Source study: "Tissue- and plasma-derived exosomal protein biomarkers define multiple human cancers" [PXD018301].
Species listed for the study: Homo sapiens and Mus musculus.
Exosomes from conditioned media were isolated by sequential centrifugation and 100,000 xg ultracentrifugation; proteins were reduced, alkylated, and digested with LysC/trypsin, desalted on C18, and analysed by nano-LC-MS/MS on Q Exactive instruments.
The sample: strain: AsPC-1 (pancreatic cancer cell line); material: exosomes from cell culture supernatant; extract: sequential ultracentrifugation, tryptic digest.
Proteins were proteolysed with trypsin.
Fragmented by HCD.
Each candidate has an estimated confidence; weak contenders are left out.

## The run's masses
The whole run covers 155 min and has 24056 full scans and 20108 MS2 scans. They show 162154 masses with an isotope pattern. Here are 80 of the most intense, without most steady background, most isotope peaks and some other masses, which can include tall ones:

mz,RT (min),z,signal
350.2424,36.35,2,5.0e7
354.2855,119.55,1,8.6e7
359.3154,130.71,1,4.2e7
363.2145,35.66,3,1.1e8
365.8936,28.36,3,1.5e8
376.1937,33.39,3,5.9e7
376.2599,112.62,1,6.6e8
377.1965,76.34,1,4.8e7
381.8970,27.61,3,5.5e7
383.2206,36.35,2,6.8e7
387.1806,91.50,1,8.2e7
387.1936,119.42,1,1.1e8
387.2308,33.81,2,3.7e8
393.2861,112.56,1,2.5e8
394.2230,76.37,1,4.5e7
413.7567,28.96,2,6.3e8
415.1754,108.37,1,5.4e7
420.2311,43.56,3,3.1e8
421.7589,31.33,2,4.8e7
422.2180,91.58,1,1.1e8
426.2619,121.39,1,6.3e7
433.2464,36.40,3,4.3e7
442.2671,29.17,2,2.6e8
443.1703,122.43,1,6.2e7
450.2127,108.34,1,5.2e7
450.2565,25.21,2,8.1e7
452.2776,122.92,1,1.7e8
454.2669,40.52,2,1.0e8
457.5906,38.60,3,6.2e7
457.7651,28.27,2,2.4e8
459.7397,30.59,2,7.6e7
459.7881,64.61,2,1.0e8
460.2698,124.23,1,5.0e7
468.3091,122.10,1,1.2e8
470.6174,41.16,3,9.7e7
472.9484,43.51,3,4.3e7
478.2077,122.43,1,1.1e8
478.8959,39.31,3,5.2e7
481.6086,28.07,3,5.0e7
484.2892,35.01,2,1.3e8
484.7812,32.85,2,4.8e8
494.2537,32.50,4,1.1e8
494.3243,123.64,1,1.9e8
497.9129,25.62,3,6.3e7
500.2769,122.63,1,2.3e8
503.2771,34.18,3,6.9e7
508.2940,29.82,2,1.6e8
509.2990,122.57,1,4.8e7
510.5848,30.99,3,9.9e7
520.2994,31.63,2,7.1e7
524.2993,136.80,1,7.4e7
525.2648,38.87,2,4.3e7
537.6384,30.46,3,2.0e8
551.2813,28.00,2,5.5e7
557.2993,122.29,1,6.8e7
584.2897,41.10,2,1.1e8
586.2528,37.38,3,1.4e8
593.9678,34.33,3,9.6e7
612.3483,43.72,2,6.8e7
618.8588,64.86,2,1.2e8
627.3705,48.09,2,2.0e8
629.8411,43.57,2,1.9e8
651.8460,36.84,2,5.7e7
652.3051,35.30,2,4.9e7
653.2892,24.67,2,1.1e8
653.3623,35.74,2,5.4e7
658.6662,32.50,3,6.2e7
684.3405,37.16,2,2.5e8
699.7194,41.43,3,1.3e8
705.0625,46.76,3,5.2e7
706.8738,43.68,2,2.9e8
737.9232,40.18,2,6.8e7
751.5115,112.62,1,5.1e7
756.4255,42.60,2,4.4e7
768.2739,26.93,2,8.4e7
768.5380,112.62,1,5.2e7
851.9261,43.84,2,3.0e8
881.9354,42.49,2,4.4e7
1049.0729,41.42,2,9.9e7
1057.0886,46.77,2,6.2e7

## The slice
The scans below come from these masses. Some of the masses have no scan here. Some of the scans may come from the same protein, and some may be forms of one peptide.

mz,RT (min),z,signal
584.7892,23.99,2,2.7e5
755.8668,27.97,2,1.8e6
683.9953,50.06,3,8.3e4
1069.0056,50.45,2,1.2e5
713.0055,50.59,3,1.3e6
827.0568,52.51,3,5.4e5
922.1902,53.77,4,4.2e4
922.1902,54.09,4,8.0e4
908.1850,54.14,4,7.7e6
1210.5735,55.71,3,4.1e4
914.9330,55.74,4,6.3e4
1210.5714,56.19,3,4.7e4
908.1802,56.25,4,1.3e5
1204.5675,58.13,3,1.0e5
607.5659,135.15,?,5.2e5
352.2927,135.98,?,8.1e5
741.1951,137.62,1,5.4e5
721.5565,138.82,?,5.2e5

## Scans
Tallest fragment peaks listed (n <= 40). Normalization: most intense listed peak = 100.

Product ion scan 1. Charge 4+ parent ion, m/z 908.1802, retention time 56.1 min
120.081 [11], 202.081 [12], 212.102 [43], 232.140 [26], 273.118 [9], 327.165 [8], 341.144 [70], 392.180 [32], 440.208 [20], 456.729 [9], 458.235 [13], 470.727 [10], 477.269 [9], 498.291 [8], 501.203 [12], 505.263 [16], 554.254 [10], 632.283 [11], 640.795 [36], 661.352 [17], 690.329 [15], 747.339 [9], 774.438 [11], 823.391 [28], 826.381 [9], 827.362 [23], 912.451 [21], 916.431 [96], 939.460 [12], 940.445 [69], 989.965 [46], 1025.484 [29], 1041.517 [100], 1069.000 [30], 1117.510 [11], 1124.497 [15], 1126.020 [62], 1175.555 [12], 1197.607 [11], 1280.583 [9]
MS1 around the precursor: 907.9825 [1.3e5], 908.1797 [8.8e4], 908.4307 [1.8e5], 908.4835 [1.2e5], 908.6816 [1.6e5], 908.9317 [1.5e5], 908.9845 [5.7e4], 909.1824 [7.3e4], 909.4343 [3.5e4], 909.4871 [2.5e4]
Interpreted peaks: 232.140: y2; 458.235: y4; 823.391: y7; 1124.497: y9; 916.431: y15 2+; 989.965: y16 2+; 1025.484: y17 2+; 1069.000: y18 2+; 1126.020: y19 2+; 1175.555: y20 2+; 501.203: b5; 827.362: b8; 940.445: b9; 470.727: b9 2+; 1280.583: b12; 640.795: b12 2+; 690.329: b13 2+; 826.381: b16 2+; 1117.510: y19-NH3 2+; 632.283: b12-NH3 2+; 912.451: a9; 202.081: internal-NS; 212.102: internal-PN; 273.118: internal-NSA; 327.165: internal-PTQ; 341.144: internal-PNE; 554.254: internal-PNEVN; 120.081: imm(F)
Best hit: GN(deam)DGRPTQLPNEVNSAFPLERPDWDYTTPEGR (prob. 0.85); else none of these (prob. 0.15)
From: Gag-Pol polyprotein (Q1KYL9, Mus musculus)

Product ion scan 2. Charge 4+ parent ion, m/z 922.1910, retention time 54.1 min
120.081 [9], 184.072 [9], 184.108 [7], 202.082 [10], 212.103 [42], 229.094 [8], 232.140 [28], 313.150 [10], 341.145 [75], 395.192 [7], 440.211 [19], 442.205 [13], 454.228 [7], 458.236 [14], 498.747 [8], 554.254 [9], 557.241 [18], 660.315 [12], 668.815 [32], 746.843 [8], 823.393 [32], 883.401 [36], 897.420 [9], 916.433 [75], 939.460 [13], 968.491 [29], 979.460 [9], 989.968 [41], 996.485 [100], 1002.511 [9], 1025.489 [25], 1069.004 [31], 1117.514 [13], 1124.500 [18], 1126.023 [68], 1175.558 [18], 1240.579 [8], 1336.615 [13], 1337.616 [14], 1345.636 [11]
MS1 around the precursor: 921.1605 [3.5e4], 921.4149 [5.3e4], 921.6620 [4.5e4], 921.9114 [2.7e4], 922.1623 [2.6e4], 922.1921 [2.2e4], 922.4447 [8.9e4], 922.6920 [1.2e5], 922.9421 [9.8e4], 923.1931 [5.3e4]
Relative to scan 1, the neutral mass is about 56.04 Da heavier. Recurring here: scan 1's y4, y7, y9, y15 2+, y16 2+, y17 2+, y18 2+ and y19 2+. Moved by the same mass, divided by the ion's charge: scan 1's b5 to 557.241, b8 to 883.401, b9 to 996.485, b9 2+ to 498.747, b12 to 1336.615.
Interpreted peaks: 232.140: y2; 458.236: y4; 823.393: y7; 1124.500: y9; 746.843: y12 2+; 916.433: y15 2+; 989.968: y16 2+; 660.315: y16 3+; 1025.489: y17 2+; 1069.004: y18 2+; 1126.023: y19 2+; 1345.636: y23 2+; 897.420: y23 3+; 229.094: b2; 557.241: b5; 883.401: b8; 442.205: b8 2+; 996.485: b9; 498.747: b9 2+; 1336.615: b12; 668.815: b12 2+; 1117.514: y19-NH3 2+; 979.460: b9-NH3; 968.491: a9; 184.072: internal-NS-H2O; 184.108: internal-PN-CO; 202.082: internal-NS; 212.103: internal-PN; 341.145: internal-PNE; 440.211: internal-PNEV; 454.228: internal-LPNE; 554.254: internal-PNEVN; 120.081: imm(F); 1337.616: b12 13C
Best hit: (cam)-GNDGRPTQLPNEVNSAFPLERPDWDYTTPEGR (prob. 0.65); else none of these (prob. 0.35)
From: Gag-Pol polyprotein (Q1KYL9, Mus musculus), if the peptide is right

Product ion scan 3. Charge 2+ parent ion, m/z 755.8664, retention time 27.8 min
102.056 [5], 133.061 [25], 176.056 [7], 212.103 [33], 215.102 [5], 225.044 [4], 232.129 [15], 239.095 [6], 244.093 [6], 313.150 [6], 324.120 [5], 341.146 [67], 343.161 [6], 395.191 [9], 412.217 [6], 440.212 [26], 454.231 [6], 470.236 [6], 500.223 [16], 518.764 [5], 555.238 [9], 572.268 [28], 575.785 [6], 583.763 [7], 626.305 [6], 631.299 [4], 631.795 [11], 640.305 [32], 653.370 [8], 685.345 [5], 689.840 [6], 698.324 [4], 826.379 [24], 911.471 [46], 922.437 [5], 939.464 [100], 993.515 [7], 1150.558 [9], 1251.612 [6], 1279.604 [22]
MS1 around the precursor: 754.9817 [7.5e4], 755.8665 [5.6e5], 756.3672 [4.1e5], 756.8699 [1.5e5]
Interpreted peaks: 133.061: y1; 232.129: y2; 572.268: y5; 500.223: b5; 698.324: b7; 826.379: b8; 939.464: b9; 470.236: b9 2+; 518.764: b10 2+; 1150.558: b11; 575.785: b11 2+; 1279.604: b12; 640.305: b12 2+; 689.840: b13 2+; 215.102: y2-NH3; 343.161: y3-H2O; 555.238: y5-NH3; 922.437: b9-NH3; 631.299: b12-H2O 2+; 631.795: b12-NH3 2+; 911.471: a9; 1251.612: a12; 212.103: internal-PN; 244.093: internal-NE; 341.146: internal-PNE; 440.212: internal-PNEV; 454.231: internal-LPNE; 102.056: imm(E)
Best hit: GNDGRPTQLPNEVN (prob. 0.99)
From: Gag-Pol polyprotein (Q1KYL9, Mus musculus)

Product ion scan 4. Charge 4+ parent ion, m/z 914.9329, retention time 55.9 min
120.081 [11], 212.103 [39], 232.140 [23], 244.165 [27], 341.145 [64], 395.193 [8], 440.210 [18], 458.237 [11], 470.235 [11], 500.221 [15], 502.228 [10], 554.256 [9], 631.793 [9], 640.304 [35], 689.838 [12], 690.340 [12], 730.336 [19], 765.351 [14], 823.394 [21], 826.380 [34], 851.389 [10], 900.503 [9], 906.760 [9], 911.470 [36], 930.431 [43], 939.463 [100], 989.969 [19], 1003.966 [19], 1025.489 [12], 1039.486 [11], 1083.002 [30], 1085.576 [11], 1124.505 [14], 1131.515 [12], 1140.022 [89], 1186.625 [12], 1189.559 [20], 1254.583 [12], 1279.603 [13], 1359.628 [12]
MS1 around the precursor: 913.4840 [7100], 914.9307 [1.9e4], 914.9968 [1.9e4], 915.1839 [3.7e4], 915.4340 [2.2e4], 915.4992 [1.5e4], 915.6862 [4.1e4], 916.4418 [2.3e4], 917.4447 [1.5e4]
Interpreted peaks: -
Best hit: no reliable match

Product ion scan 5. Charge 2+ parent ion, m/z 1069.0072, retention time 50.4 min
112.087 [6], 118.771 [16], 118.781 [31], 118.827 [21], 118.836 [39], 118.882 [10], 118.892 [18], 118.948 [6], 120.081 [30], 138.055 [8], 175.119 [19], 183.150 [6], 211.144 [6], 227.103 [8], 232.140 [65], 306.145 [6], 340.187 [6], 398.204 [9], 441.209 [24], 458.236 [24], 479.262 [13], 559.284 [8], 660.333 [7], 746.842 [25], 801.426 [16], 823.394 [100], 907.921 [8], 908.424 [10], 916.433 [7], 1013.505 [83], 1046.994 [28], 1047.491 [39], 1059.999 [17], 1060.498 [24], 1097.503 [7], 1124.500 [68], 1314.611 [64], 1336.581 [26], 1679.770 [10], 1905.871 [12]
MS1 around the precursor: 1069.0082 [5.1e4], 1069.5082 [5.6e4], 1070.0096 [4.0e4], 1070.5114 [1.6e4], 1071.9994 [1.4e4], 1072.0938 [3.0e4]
Against scan 1, this peptide measures about 1492.69 Da lighter. Recurring here: that scan's y2, y4, y7, y9 and y15 2+.
Interpreted peaks: 175.119: y1; 232.140: y2; 458.236: y4; 559.284: y5; 660.333: y6; 823.394: y7; 1124.500: y9; 1336.581: y11; 746.842: y12 2+; 916.433: y15 2+; 306.145: b3; 801.426: b7; 1013.505: b9; 1314.611: b11; 1679.770: b14; 1905.871: b16; 441.209: y4-NH3; 907.921: y15-NH3 2+; 1059.999: precursor-H2O 2+; 1060.498: precursor-NH3 2+; 183.150: internal-PL-CO; 211.144: internal-PL; 227.103: internal-PE; 340.187: internal-PLE; 112.087: imm(R-NH3); 120.081: imm(F); 908.424: y15-NH3 2+ 13C
Best hit: SAFPLERPDWDYTTPEGR (prob. 0.99)
From: Gag-Pol polyprotein (Q1KYL9, Mus musculus)

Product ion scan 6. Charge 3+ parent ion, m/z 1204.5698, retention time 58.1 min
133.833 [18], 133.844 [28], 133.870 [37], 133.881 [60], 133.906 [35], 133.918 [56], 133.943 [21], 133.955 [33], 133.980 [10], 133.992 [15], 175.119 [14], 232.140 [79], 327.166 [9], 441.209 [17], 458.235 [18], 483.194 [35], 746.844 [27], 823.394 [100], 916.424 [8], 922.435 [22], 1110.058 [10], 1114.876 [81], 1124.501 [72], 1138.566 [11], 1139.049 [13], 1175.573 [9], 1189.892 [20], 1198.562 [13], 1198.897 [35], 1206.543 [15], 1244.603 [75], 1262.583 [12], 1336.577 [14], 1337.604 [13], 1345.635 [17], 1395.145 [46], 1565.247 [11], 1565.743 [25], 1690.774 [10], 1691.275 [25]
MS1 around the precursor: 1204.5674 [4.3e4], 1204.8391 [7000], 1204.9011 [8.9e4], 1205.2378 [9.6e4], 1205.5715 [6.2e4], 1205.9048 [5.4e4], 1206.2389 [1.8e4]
Interpreted peaks: 175.119: y1; 232.140: y2; 458.235: y4; 823.394: y7; 1124.501: y9; 1336.577: y11; 746.844: y12 2+; 916.424: y15 2+; 1345.635: y23 2+; 1565.247: y27 2+; 1114.876: y29 3+; 483.194: b5; 922.435: b9; 1262.583: b12; 1244.603: b23 2+; 1395.145: b25 2+; 1690.774: b30 2+; 441.209: y4-NH3; 1198.562: precursor-H2O 3+; 1198.897: precursor-NH3 3+; 327.166: internal-PTQ; 1565.743: y27 2+ 13C; 1691.275: b30 2+ 13C
Best hit: GN(-nh3)DGRPTQLPNEVNSAFPLERPDWDYTTPEGR (prob. 0.35); else none of these (prob. 0.65)
From: Gag-Pol polyprotein (Q1KYL9, Mus musculus), if the peptide is right

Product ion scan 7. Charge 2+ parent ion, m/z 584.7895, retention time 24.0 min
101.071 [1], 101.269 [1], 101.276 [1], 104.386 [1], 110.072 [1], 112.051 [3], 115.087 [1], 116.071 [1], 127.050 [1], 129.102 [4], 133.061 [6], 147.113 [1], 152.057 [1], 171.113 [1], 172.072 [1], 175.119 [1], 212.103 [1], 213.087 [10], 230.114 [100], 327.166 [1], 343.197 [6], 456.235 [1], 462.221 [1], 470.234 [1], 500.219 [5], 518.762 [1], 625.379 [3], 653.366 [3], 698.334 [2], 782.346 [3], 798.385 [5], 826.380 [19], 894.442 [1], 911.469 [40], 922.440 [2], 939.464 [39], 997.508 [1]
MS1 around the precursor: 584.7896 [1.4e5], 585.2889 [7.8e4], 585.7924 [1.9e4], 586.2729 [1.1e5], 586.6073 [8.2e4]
Compared with scan 3, the neutral mass is about 342.15 Da lighter. Recurring here: scan 3's b5, b8, b9, b9 2+, b10 2+ and y1. Moved by the same mass: that scan's y5 to 230.114 (y2 here).
Interpreted peaks: 133.061: y1; 230.114: y2; 343.197: y3; 997.508: y9; 172.072: b2; 500.219: b5; 826.380: b8; 939.464: b9; 470.234: b9 2+; 518.762: b10 2+; 212.103: y2-H2O; 213.087: y2-NH3; 922.440: b9-NH3; 798.385: a8; 911.469: a9; 327.166: internal-PTQ; 101.071: imm(Q)
Best hit: GNDGRPTQLPN (prob. 0.99)
From: Gag-Pol polyprotein (Q1KYL9, Mus musculus)

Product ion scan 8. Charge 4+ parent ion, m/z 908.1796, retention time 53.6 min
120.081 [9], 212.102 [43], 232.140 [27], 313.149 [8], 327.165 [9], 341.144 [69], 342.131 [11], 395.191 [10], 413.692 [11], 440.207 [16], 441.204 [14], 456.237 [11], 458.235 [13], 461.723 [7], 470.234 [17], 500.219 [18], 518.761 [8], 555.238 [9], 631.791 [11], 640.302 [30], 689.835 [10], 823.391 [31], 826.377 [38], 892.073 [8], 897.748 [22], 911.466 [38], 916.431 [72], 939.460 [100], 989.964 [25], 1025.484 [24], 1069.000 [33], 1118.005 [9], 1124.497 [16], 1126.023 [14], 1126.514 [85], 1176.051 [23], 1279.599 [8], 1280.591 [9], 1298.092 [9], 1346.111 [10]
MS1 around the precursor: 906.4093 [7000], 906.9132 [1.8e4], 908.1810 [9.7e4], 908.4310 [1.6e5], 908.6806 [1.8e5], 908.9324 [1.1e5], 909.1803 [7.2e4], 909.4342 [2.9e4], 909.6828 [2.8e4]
Same precursor as scan 1, but 2 min earlier. A modification may sit on another residue here, which would move the fragments between the two sites. Recurring here: that scan's y2, y4, y7, y9, y15 2+, y16 2+, y17 2+ and y18 2+.
Interpreted peaks: 232.140: y2; 458.235: y4; 823.391: y7; 1124.497: y9; 916.431: y15 2+; 989.964: y16 2+; 1025.484: y17 2+; 1069.000: y18 2+; 1126.514: y19 2+; 1176.051: y20 2+; 1346.111: y23 2+; 897.748: y23 3+; 500.219: b5; 826.377: b8; 413.692: b8 2+; 939.460: b9; 470.234: b9 2+; 518.761: b10 2+; 1279.599: b12; 640.302: b12 2+; 689.835: b13 2+; 441.204: y4-NH3; 1118.005: y19-NH3 2+; 461.723: b9-NH3 2+; 631.791: b12-NH3 2+; 911.466: a9; 212.102: internal-PN; 327.165: internal-PTQ; 341.144: internal-PNE; 555.238: internal-PNEVN(deam); 120.081: imm(F)
Best hit: GNDGRPTQLPNEVN(deam)SAFPLERPDWDYTTPEGR (prob. 0.90)
From: Gag-Pol polyprotein (Q1KYL9, Mus musculus)

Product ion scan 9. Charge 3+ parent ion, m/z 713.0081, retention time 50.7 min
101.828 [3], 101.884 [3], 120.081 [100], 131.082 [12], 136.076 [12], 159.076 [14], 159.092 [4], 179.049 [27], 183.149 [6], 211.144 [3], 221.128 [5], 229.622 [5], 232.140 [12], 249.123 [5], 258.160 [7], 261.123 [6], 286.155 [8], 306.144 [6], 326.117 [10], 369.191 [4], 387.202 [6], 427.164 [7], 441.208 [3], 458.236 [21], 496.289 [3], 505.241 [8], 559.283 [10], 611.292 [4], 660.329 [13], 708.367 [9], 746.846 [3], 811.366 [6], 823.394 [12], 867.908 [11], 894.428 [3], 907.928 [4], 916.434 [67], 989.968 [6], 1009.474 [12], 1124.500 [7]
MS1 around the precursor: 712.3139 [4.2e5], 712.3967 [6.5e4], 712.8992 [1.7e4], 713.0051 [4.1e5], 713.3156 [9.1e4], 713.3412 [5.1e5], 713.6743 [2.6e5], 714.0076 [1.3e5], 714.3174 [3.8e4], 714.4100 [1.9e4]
Same neutral mass as scan 5, at another charge and at about the same time. Recurring here: that scan's y2, y4, y5, y6, y7, y9, y12 2+ and y15 2+.
Interpreted peaks: 232.140: y2; 458.236: y4; 229.622: y4 2+; 559.283: y5; 660.329: y6; 823.394: y7; 1124.500: y9; 746.846: y12 2+; 811.366: y13 2+; 867.908: y14 2+; 916.434: y15 2+; 611.292: y15 3+; 989.968: y16 2+; 159.076: b2; 306.144: b3; 441.208: y4-NH3; 907.928: y15-NH3 2+; 131.082: a2; 183.149: internal-PL-CO; 211.144: internal-PL; 369.191: internal-RPD; 496.289: internal-PLER; 708.367: internal-PLERPD; 120.081: imm(F); 136.076: imm(Y); 159.092: imm(W)
Best hit: SAFPLERPDWDYTTPEGR (prob. 0.98)
From: Gag-Pol polyprotein (Q1KYL9, Mus musculus)

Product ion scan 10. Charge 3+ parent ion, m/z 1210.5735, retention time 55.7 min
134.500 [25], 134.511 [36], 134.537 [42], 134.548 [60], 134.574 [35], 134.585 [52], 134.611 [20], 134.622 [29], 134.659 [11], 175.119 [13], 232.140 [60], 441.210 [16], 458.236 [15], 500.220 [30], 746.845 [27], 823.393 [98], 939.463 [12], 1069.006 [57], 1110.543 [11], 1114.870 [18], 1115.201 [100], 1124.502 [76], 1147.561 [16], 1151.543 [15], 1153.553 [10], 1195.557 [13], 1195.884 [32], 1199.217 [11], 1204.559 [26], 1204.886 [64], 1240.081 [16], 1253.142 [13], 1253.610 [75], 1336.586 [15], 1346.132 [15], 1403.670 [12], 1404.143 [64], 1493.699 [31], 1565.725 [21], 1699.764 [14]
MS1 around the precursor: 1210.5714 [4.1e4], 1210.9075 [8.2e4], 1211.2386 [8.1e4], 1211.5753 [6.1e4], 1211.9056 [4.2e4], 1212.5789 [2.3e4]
The same neutral mass as scan 1, at another charge and at about the same time. A modification may sit on another residue here, which would move the fragments between the two sites. Recurring here: scan 1's y2, y4, y7, y9 and y18 2+.
Interpreted peaks: 175.119: y1; 232.140: y2; 458.236: y4; 823.393: y7; 1124.502: y9; 1336.586: y11; 746.845: y12 2+; 1069.006: y18 2+; 1240.081: y21 2+; 1346.132: y23 2+; 1565.725: y27 2+; 1115.201: y29 3+; 1153.553: y30 3+; 500.220: b5; 939.463: b9; 1151.543: b11; 1493.699: b14; 1147.561: b21 2+; 1253.610: b23 2+; 1404.143: b25 2+; 1699.764: b30 2+; 441.210: y4-NH3; 1204.559: precursor-H2O 3+; 1204.886: precursor-NH3 3+
Best hit: GNDGRPTQLPN(deam)EVNSAFPLERPDWDYTTPEGR (prob. 0.85); else none of these (prob. 0.15)
From: Gag-Pol polyprotein (Q1KYL9, Mus musculus)

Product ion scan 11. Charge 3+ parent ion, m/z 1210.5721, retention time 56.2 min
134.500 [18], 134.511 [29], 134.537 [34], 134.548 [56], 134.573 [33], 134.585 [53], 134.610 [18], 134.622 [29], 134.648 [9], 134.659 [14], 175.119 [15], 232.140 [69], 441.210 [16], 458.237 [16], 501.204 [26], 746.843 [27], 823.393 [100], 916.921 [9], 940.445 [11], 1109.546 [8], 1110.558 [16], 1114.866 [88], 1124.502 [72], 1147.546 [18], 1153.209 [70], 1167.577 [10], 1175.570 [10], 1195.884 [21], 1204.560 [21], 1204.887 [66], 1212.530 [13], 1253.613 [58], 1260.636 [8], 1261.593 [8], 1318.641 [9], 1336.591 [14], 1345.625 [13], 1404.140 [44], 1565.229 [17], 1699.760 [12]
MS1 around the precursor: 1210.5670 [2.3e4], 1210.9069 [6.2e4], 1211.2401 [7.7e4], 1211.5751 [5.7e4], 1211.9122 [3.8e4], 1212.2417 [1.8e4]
Same neutral mass as scan 1, in a different charge state and at about the same time. Recurring here: scan 1's b5, b9, y2, y4, y7, y9 and y20 2+.
Interpreted peaks: 175.119: y1; 232.140: y2; 458.237: y4; 823.393: y7; 1124.502: y9; 1336.591: y11; 746.843: y12 2+; 1175.570: y20 2+; 1345.625: y23 2+; 1565.229: y27 2+; 1153.209: y30 3+; 501.204: b5; 940.445: b9; 1147.546: b21 2+; 1253.613: b23 2+; 1404.140: b25 2+; 1699.760: b30 2+; 441.210: y4-NH3; 1204.560: precursor-H2O 3+; 1204.887: precursor-NH3 3+
Best hit: GN(deam)DGRPTQLPNEVNSAFPLERPDWDYTTPEGR (prob. 0.85); else none of these (prob. 0.15)
From: Gag-Pol polyprotein (Q1KYL9, Mus musculus)

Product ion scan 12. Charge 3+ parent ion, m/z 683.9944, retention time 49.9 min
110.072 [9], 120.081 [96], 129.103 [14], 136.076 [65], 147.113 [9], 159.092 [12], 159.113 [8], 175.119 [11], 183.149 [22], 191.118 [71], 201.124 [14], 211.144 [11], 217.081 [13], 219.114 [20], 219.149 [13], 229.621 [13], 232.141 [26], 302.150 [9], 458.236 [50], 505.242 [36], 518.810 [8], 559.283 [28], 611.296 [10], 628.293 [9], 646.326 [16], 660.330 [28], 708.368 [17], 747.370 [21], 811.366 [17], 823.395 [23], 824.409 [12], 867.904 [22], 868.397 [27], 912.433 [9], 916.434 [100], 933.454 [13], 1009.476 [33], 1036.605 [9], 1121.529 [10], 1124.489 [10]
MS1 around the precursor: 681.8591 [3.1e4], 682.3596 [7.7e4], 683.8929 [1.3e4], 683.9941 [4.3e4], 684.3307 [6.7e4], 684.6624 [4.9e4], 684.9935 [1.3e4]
Relative to scan 5, the neutral mass is about 87.04 Da lighter. Shared peaks include scan 5's y1, y2, y4, y5, y6, y7 and y15 2+.
Interpreted peaks: 175.119: y1; 232.141: y2; 458.236: y4; 229.621: y4 2+; 559.283: y5; 660.330: y6; 823.395: y7; 811.366: y13 2+; 867.904: y14 2+; 916.434: y15 2+; 219.114: b2; 191.118: a2; 183.149: internal-PL-CO; 211.144: internal-PL; 708.368: internal-PLERPD; 120.081: imm(F); 136.076: imm(Y); 159.092: imm(W)
Best hit: AFPLERPDWDYTTPEGR (prob. 0.99)
From: Gag-Pol polyprotein (Q1KYL9, Mus musculus)

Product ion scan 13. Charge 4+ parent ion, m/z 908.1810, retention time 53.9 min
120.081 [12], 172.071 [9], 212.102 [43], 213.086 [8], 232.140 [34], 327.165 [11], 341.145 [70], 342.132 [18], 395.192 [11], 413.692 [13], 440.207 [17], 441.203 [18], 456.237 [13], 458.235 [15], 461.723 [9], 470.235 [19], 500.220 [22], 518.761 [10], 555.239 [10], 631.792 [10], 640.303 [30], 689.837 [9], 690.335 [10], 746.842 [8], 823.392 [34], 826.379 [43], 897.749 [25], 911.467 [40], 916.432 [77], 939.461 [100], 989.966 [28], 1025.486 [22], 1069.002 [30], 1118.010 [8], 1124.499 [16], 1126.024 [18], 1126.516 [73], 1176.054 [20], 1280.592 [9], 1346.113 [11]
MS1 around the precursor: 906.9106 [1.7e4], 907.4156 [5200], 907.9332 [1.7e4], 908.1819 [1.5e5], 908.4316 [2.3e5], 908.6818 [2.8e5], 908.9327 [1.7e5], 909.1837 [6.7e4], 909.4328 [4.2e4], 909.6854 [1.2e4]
Same neutral mass as scan 11, at another charge, but 2 min earlier. A modification may sit on another residue here, which would move the fragments between the two sites. Shared peaks include scan 11's y2, y4, y7, y9 and y12 2+.
Interpreted peaks: 232.140: y2; 458.235: y4; 823.392: y7; 1124.499: y9; 746.842: y12 2+; 916.432: y15 2+; 989.966: y16 2+; 1025.486: y17 2+; 1069.002: y18 2+; 1126.516: y19 2+; 1176.054: y20 2+; 1346.113: y23 2+; 897.749: y23 3+; 172.071: b2; 500.220: b5; 826.379: b8; 413.692: b8 2+; 939.461: b9; 470.235: b9 2+; 518.761: b10 2+; 640.303: b12 2+; 689.837: b13 2+; 1118.010: y19-NH3 2+; 461.723: b9-NH3 2+; 631.792: b12-NH3 2+; 911.467: a9; 212.102: internal-PN; 213.086: internal-PD; 327.165: internal-PTQ; 341.145: internal-PNE; 555.239: internal-PNEVN(deam); 120.081: imm(F); 690.335: b13 2+ 13C
Best hit: GNDGRPTQLPNEVN(deam)SAFPLERPDWDYTTPEGR (prob. 0.95)
From: Gag-Pol polyprotein (Q1KYL9, Mus musculus)

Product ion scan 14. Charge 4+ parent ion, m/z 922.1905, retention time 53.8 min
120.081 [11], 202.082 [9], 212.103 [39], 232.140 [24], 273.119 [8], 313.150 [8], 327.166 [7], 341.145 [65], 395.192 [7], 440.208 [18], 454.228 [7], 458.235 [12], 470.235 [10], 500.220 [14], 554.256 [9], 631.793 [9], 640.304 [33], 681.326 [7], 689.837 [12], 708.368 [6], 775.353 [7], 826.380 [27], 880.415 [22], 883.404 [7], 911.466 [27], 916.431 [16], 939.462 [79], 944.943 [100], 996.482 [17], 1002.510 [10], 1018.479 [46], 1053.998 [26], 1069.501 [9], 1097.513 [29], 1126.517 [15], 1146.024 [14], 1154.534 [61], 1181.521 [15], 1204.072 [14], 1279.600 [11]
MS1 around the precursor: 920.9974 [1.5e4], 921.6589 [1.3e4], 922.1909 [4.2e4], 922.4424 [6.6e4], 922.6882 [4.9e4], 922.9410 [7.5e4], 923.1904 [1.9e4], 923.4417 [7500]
Interpreted peaks: -
Best hit: no confident match

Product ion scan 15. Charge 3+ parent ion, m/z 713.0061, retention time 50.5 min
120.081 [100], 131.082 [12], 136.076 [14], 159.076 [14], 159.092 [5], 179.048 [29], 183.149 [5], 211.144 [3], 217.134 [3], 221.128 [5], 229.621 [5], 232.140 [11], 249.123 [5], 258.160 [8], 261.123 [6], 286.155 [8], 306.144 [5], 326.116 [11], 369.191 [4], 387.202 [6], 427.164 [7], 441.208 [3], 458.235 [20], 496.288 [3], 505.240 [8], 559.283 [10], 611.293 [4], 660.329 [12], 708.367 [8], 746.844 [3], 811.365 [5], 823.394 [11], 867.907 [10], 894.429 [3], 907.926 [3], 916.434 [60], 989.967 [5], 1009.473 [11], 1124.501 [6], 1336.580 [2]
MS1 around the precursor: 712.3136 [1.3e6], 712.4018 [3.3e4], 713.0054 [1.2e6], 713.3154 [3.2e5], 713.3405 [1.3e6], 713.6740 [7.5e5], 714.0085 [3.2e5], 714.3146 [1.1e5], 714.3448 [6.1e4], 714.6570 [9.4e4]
Same neutral mass as scan 5, at another charge and at about the same time. Recurring here: that scan's y4, y5, y6, y7, y9, y11, y12 2+ and y15 2+.
Interpreted peaks: 232.140: y2; 458.235: y4; 229.621: y4 2+; 559.283: y5; 660.329: y6; 823.394: y7; 1124.501: y9; 1336.580: y11; 746.844: y12 2+; 811.365: y13 2+; 867.907: y14 2+; 916.434: y15 2+; 611.293: y15 3+; 989.967: y16 2+; 159.076: b2; 306.144: b3; 441.208: y4-NH3; 907.926: y15-NH3 2+; 131.082: a2; 183.149: internal-PL-CO; 211.144: internal-PL; 496.288: internal-PLER; 708.367: internal-PLERPD; 120.081: imm(F); 136.076: imm(Y); 159.092: imm(W)
Best hit: SAFPLERPDWDYTTPEGR (prob. 0.98)
From: Gag-Pol polyprotein (Q1KYL9, Mus musculus)

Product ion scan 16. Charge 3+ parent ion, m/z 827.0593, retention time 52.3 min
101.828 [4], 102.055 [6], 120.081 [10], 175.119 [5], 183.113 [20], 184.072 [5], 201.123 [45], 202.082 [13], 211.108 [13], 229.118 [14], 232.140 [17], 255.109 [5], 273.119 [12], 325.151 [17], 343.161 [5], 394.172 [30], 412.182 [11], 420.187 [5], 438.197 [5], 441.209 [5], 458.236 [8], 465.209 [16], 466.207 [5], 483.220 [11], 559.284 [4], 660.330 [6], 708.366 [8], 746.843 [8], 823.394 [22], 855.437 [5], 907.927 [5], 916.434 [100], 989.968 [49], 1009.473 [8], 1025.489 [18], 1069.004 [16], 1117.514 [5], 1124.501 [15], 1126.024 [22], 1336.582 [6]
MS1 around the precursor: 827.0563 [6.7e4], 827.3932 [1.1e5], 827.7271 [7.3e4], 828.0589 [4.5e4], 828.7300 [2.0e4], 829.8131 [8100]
Compared with scan 9, the neutral mass is about 342.15 Da heavier. The peaks in common include that scan's y4, y5, y6, y7, y9, y12 2+, y15 2+ and y16 2+.
Interpreted peaks: 175.119: y1; 232.140: y2; 458.236: y4; 559.284: y5; 660.330: y6; 823.394: y7; 1124.501: y9; 1336.582: y11; 746.843: y12 2+; 916.434: y15 2+; 989.968: y16 2+; 1025.489: y17 2+; 1069.004: y18 2+; 1126.024: y19 2+; 229.118: b2; 343.161: b3; 441.209: y4-NH3; 907.927: y15-NH3 2+; 1117.514: y19-NH3 2+; 211.108: b2-H2O; 325.151: b3-H2O; 412.182: b4-H2O; 483.220: b5-H2O; 102.055: a1; 201.123: a2; 184.072: internal-NS-H2O; 202.082: internal-NS; 255.109: internal-NSA-H2O; 273.119: internal-NSA; 420.187: internal-NSAF; 708.366: internal-PLERPD; 120.081: imm(F)
Best hit: EVNSAFPLERPDWDYTTPEGR (prob. 0.99)
From: Gag-Pol polyprotein (Q1KYL9, Mus musculus)

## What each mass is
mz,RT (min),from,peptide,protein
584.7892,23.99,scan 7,GNDGRPTQLPN,Gag-Pol polyprotein (Q1KYL9)
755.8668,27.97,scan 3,GNDGRPTQLPNEVN,Gag-Pol polyprotein (Q1KYL9)
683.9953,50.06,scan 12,AFPLERPDWDYTTPEGR,Gag-Pol polyprotein (Q1KYL9)
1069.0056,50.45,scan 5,SAFPLERPDWDYTTPEGR,Gag-Pol polyprotein (Q1KYL9)
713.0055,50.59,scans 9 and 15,SAFPLERPDWDYTTPEGR,Gag-Pol polyprotein (Q1KYL9)
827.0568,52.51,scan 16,EVNSAFPLERPDWDYTTPEGR,Gag-Pol polyprotein (Q1KYL9)
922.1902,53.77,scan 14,unknown,-
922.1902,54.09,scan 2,(cam)-GNDGRPTQLPNEVNSAFPLERPDWDYTTPEGR (uncertain),"Gag-Pol polyprotein (Q1KYL9), if the peptide is right"
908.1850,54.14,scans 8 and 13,GNDGRPTQLPNEVN(deam)SAFPLERPDWDYTTPEGR,Gag-Pol polyprotein (Q1KYL9)
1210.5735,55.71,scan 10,GNDGRPTQLPN(deam)EVNSAFPLERPDWDYTTPEGR,Gag-Pol polyprotein (Q1KYL9)
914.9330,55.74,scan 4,unknown,-
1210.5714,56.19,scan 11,GN(deam)DGRPTQLPNEVNSAFPLERPDWDYTTPEGR,Gag-Pol polyprotein (Q1KYL9)
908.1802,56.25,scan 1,GN(deam)DGRPTQLPNEVNSAFPLERPDWDYTTPEGR,Gag-Pol polyprotein (Q1KYL9)
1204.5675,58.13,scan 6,GN(-nh3)DGRPTQLPNEVNSAFPLERPDWDYTTPEGR (only a guess),"Gag-Pol polyprotein (Q1KYL9), if the peptide is right"
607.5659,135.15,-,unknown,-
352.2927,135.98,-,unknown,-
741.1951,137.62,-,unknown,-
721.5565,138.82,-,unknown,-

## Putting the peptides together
- Scans 1, 3, 5, 7, 8, 9, 10, 11, 12, 13, 15 and 16: 6 peptides of Gag-Pol polyprotein (Q1KYL9, Mus musculus). These scans cover residues 295-326 of its 1734 residues. Scans 2 and 6 may belong here too.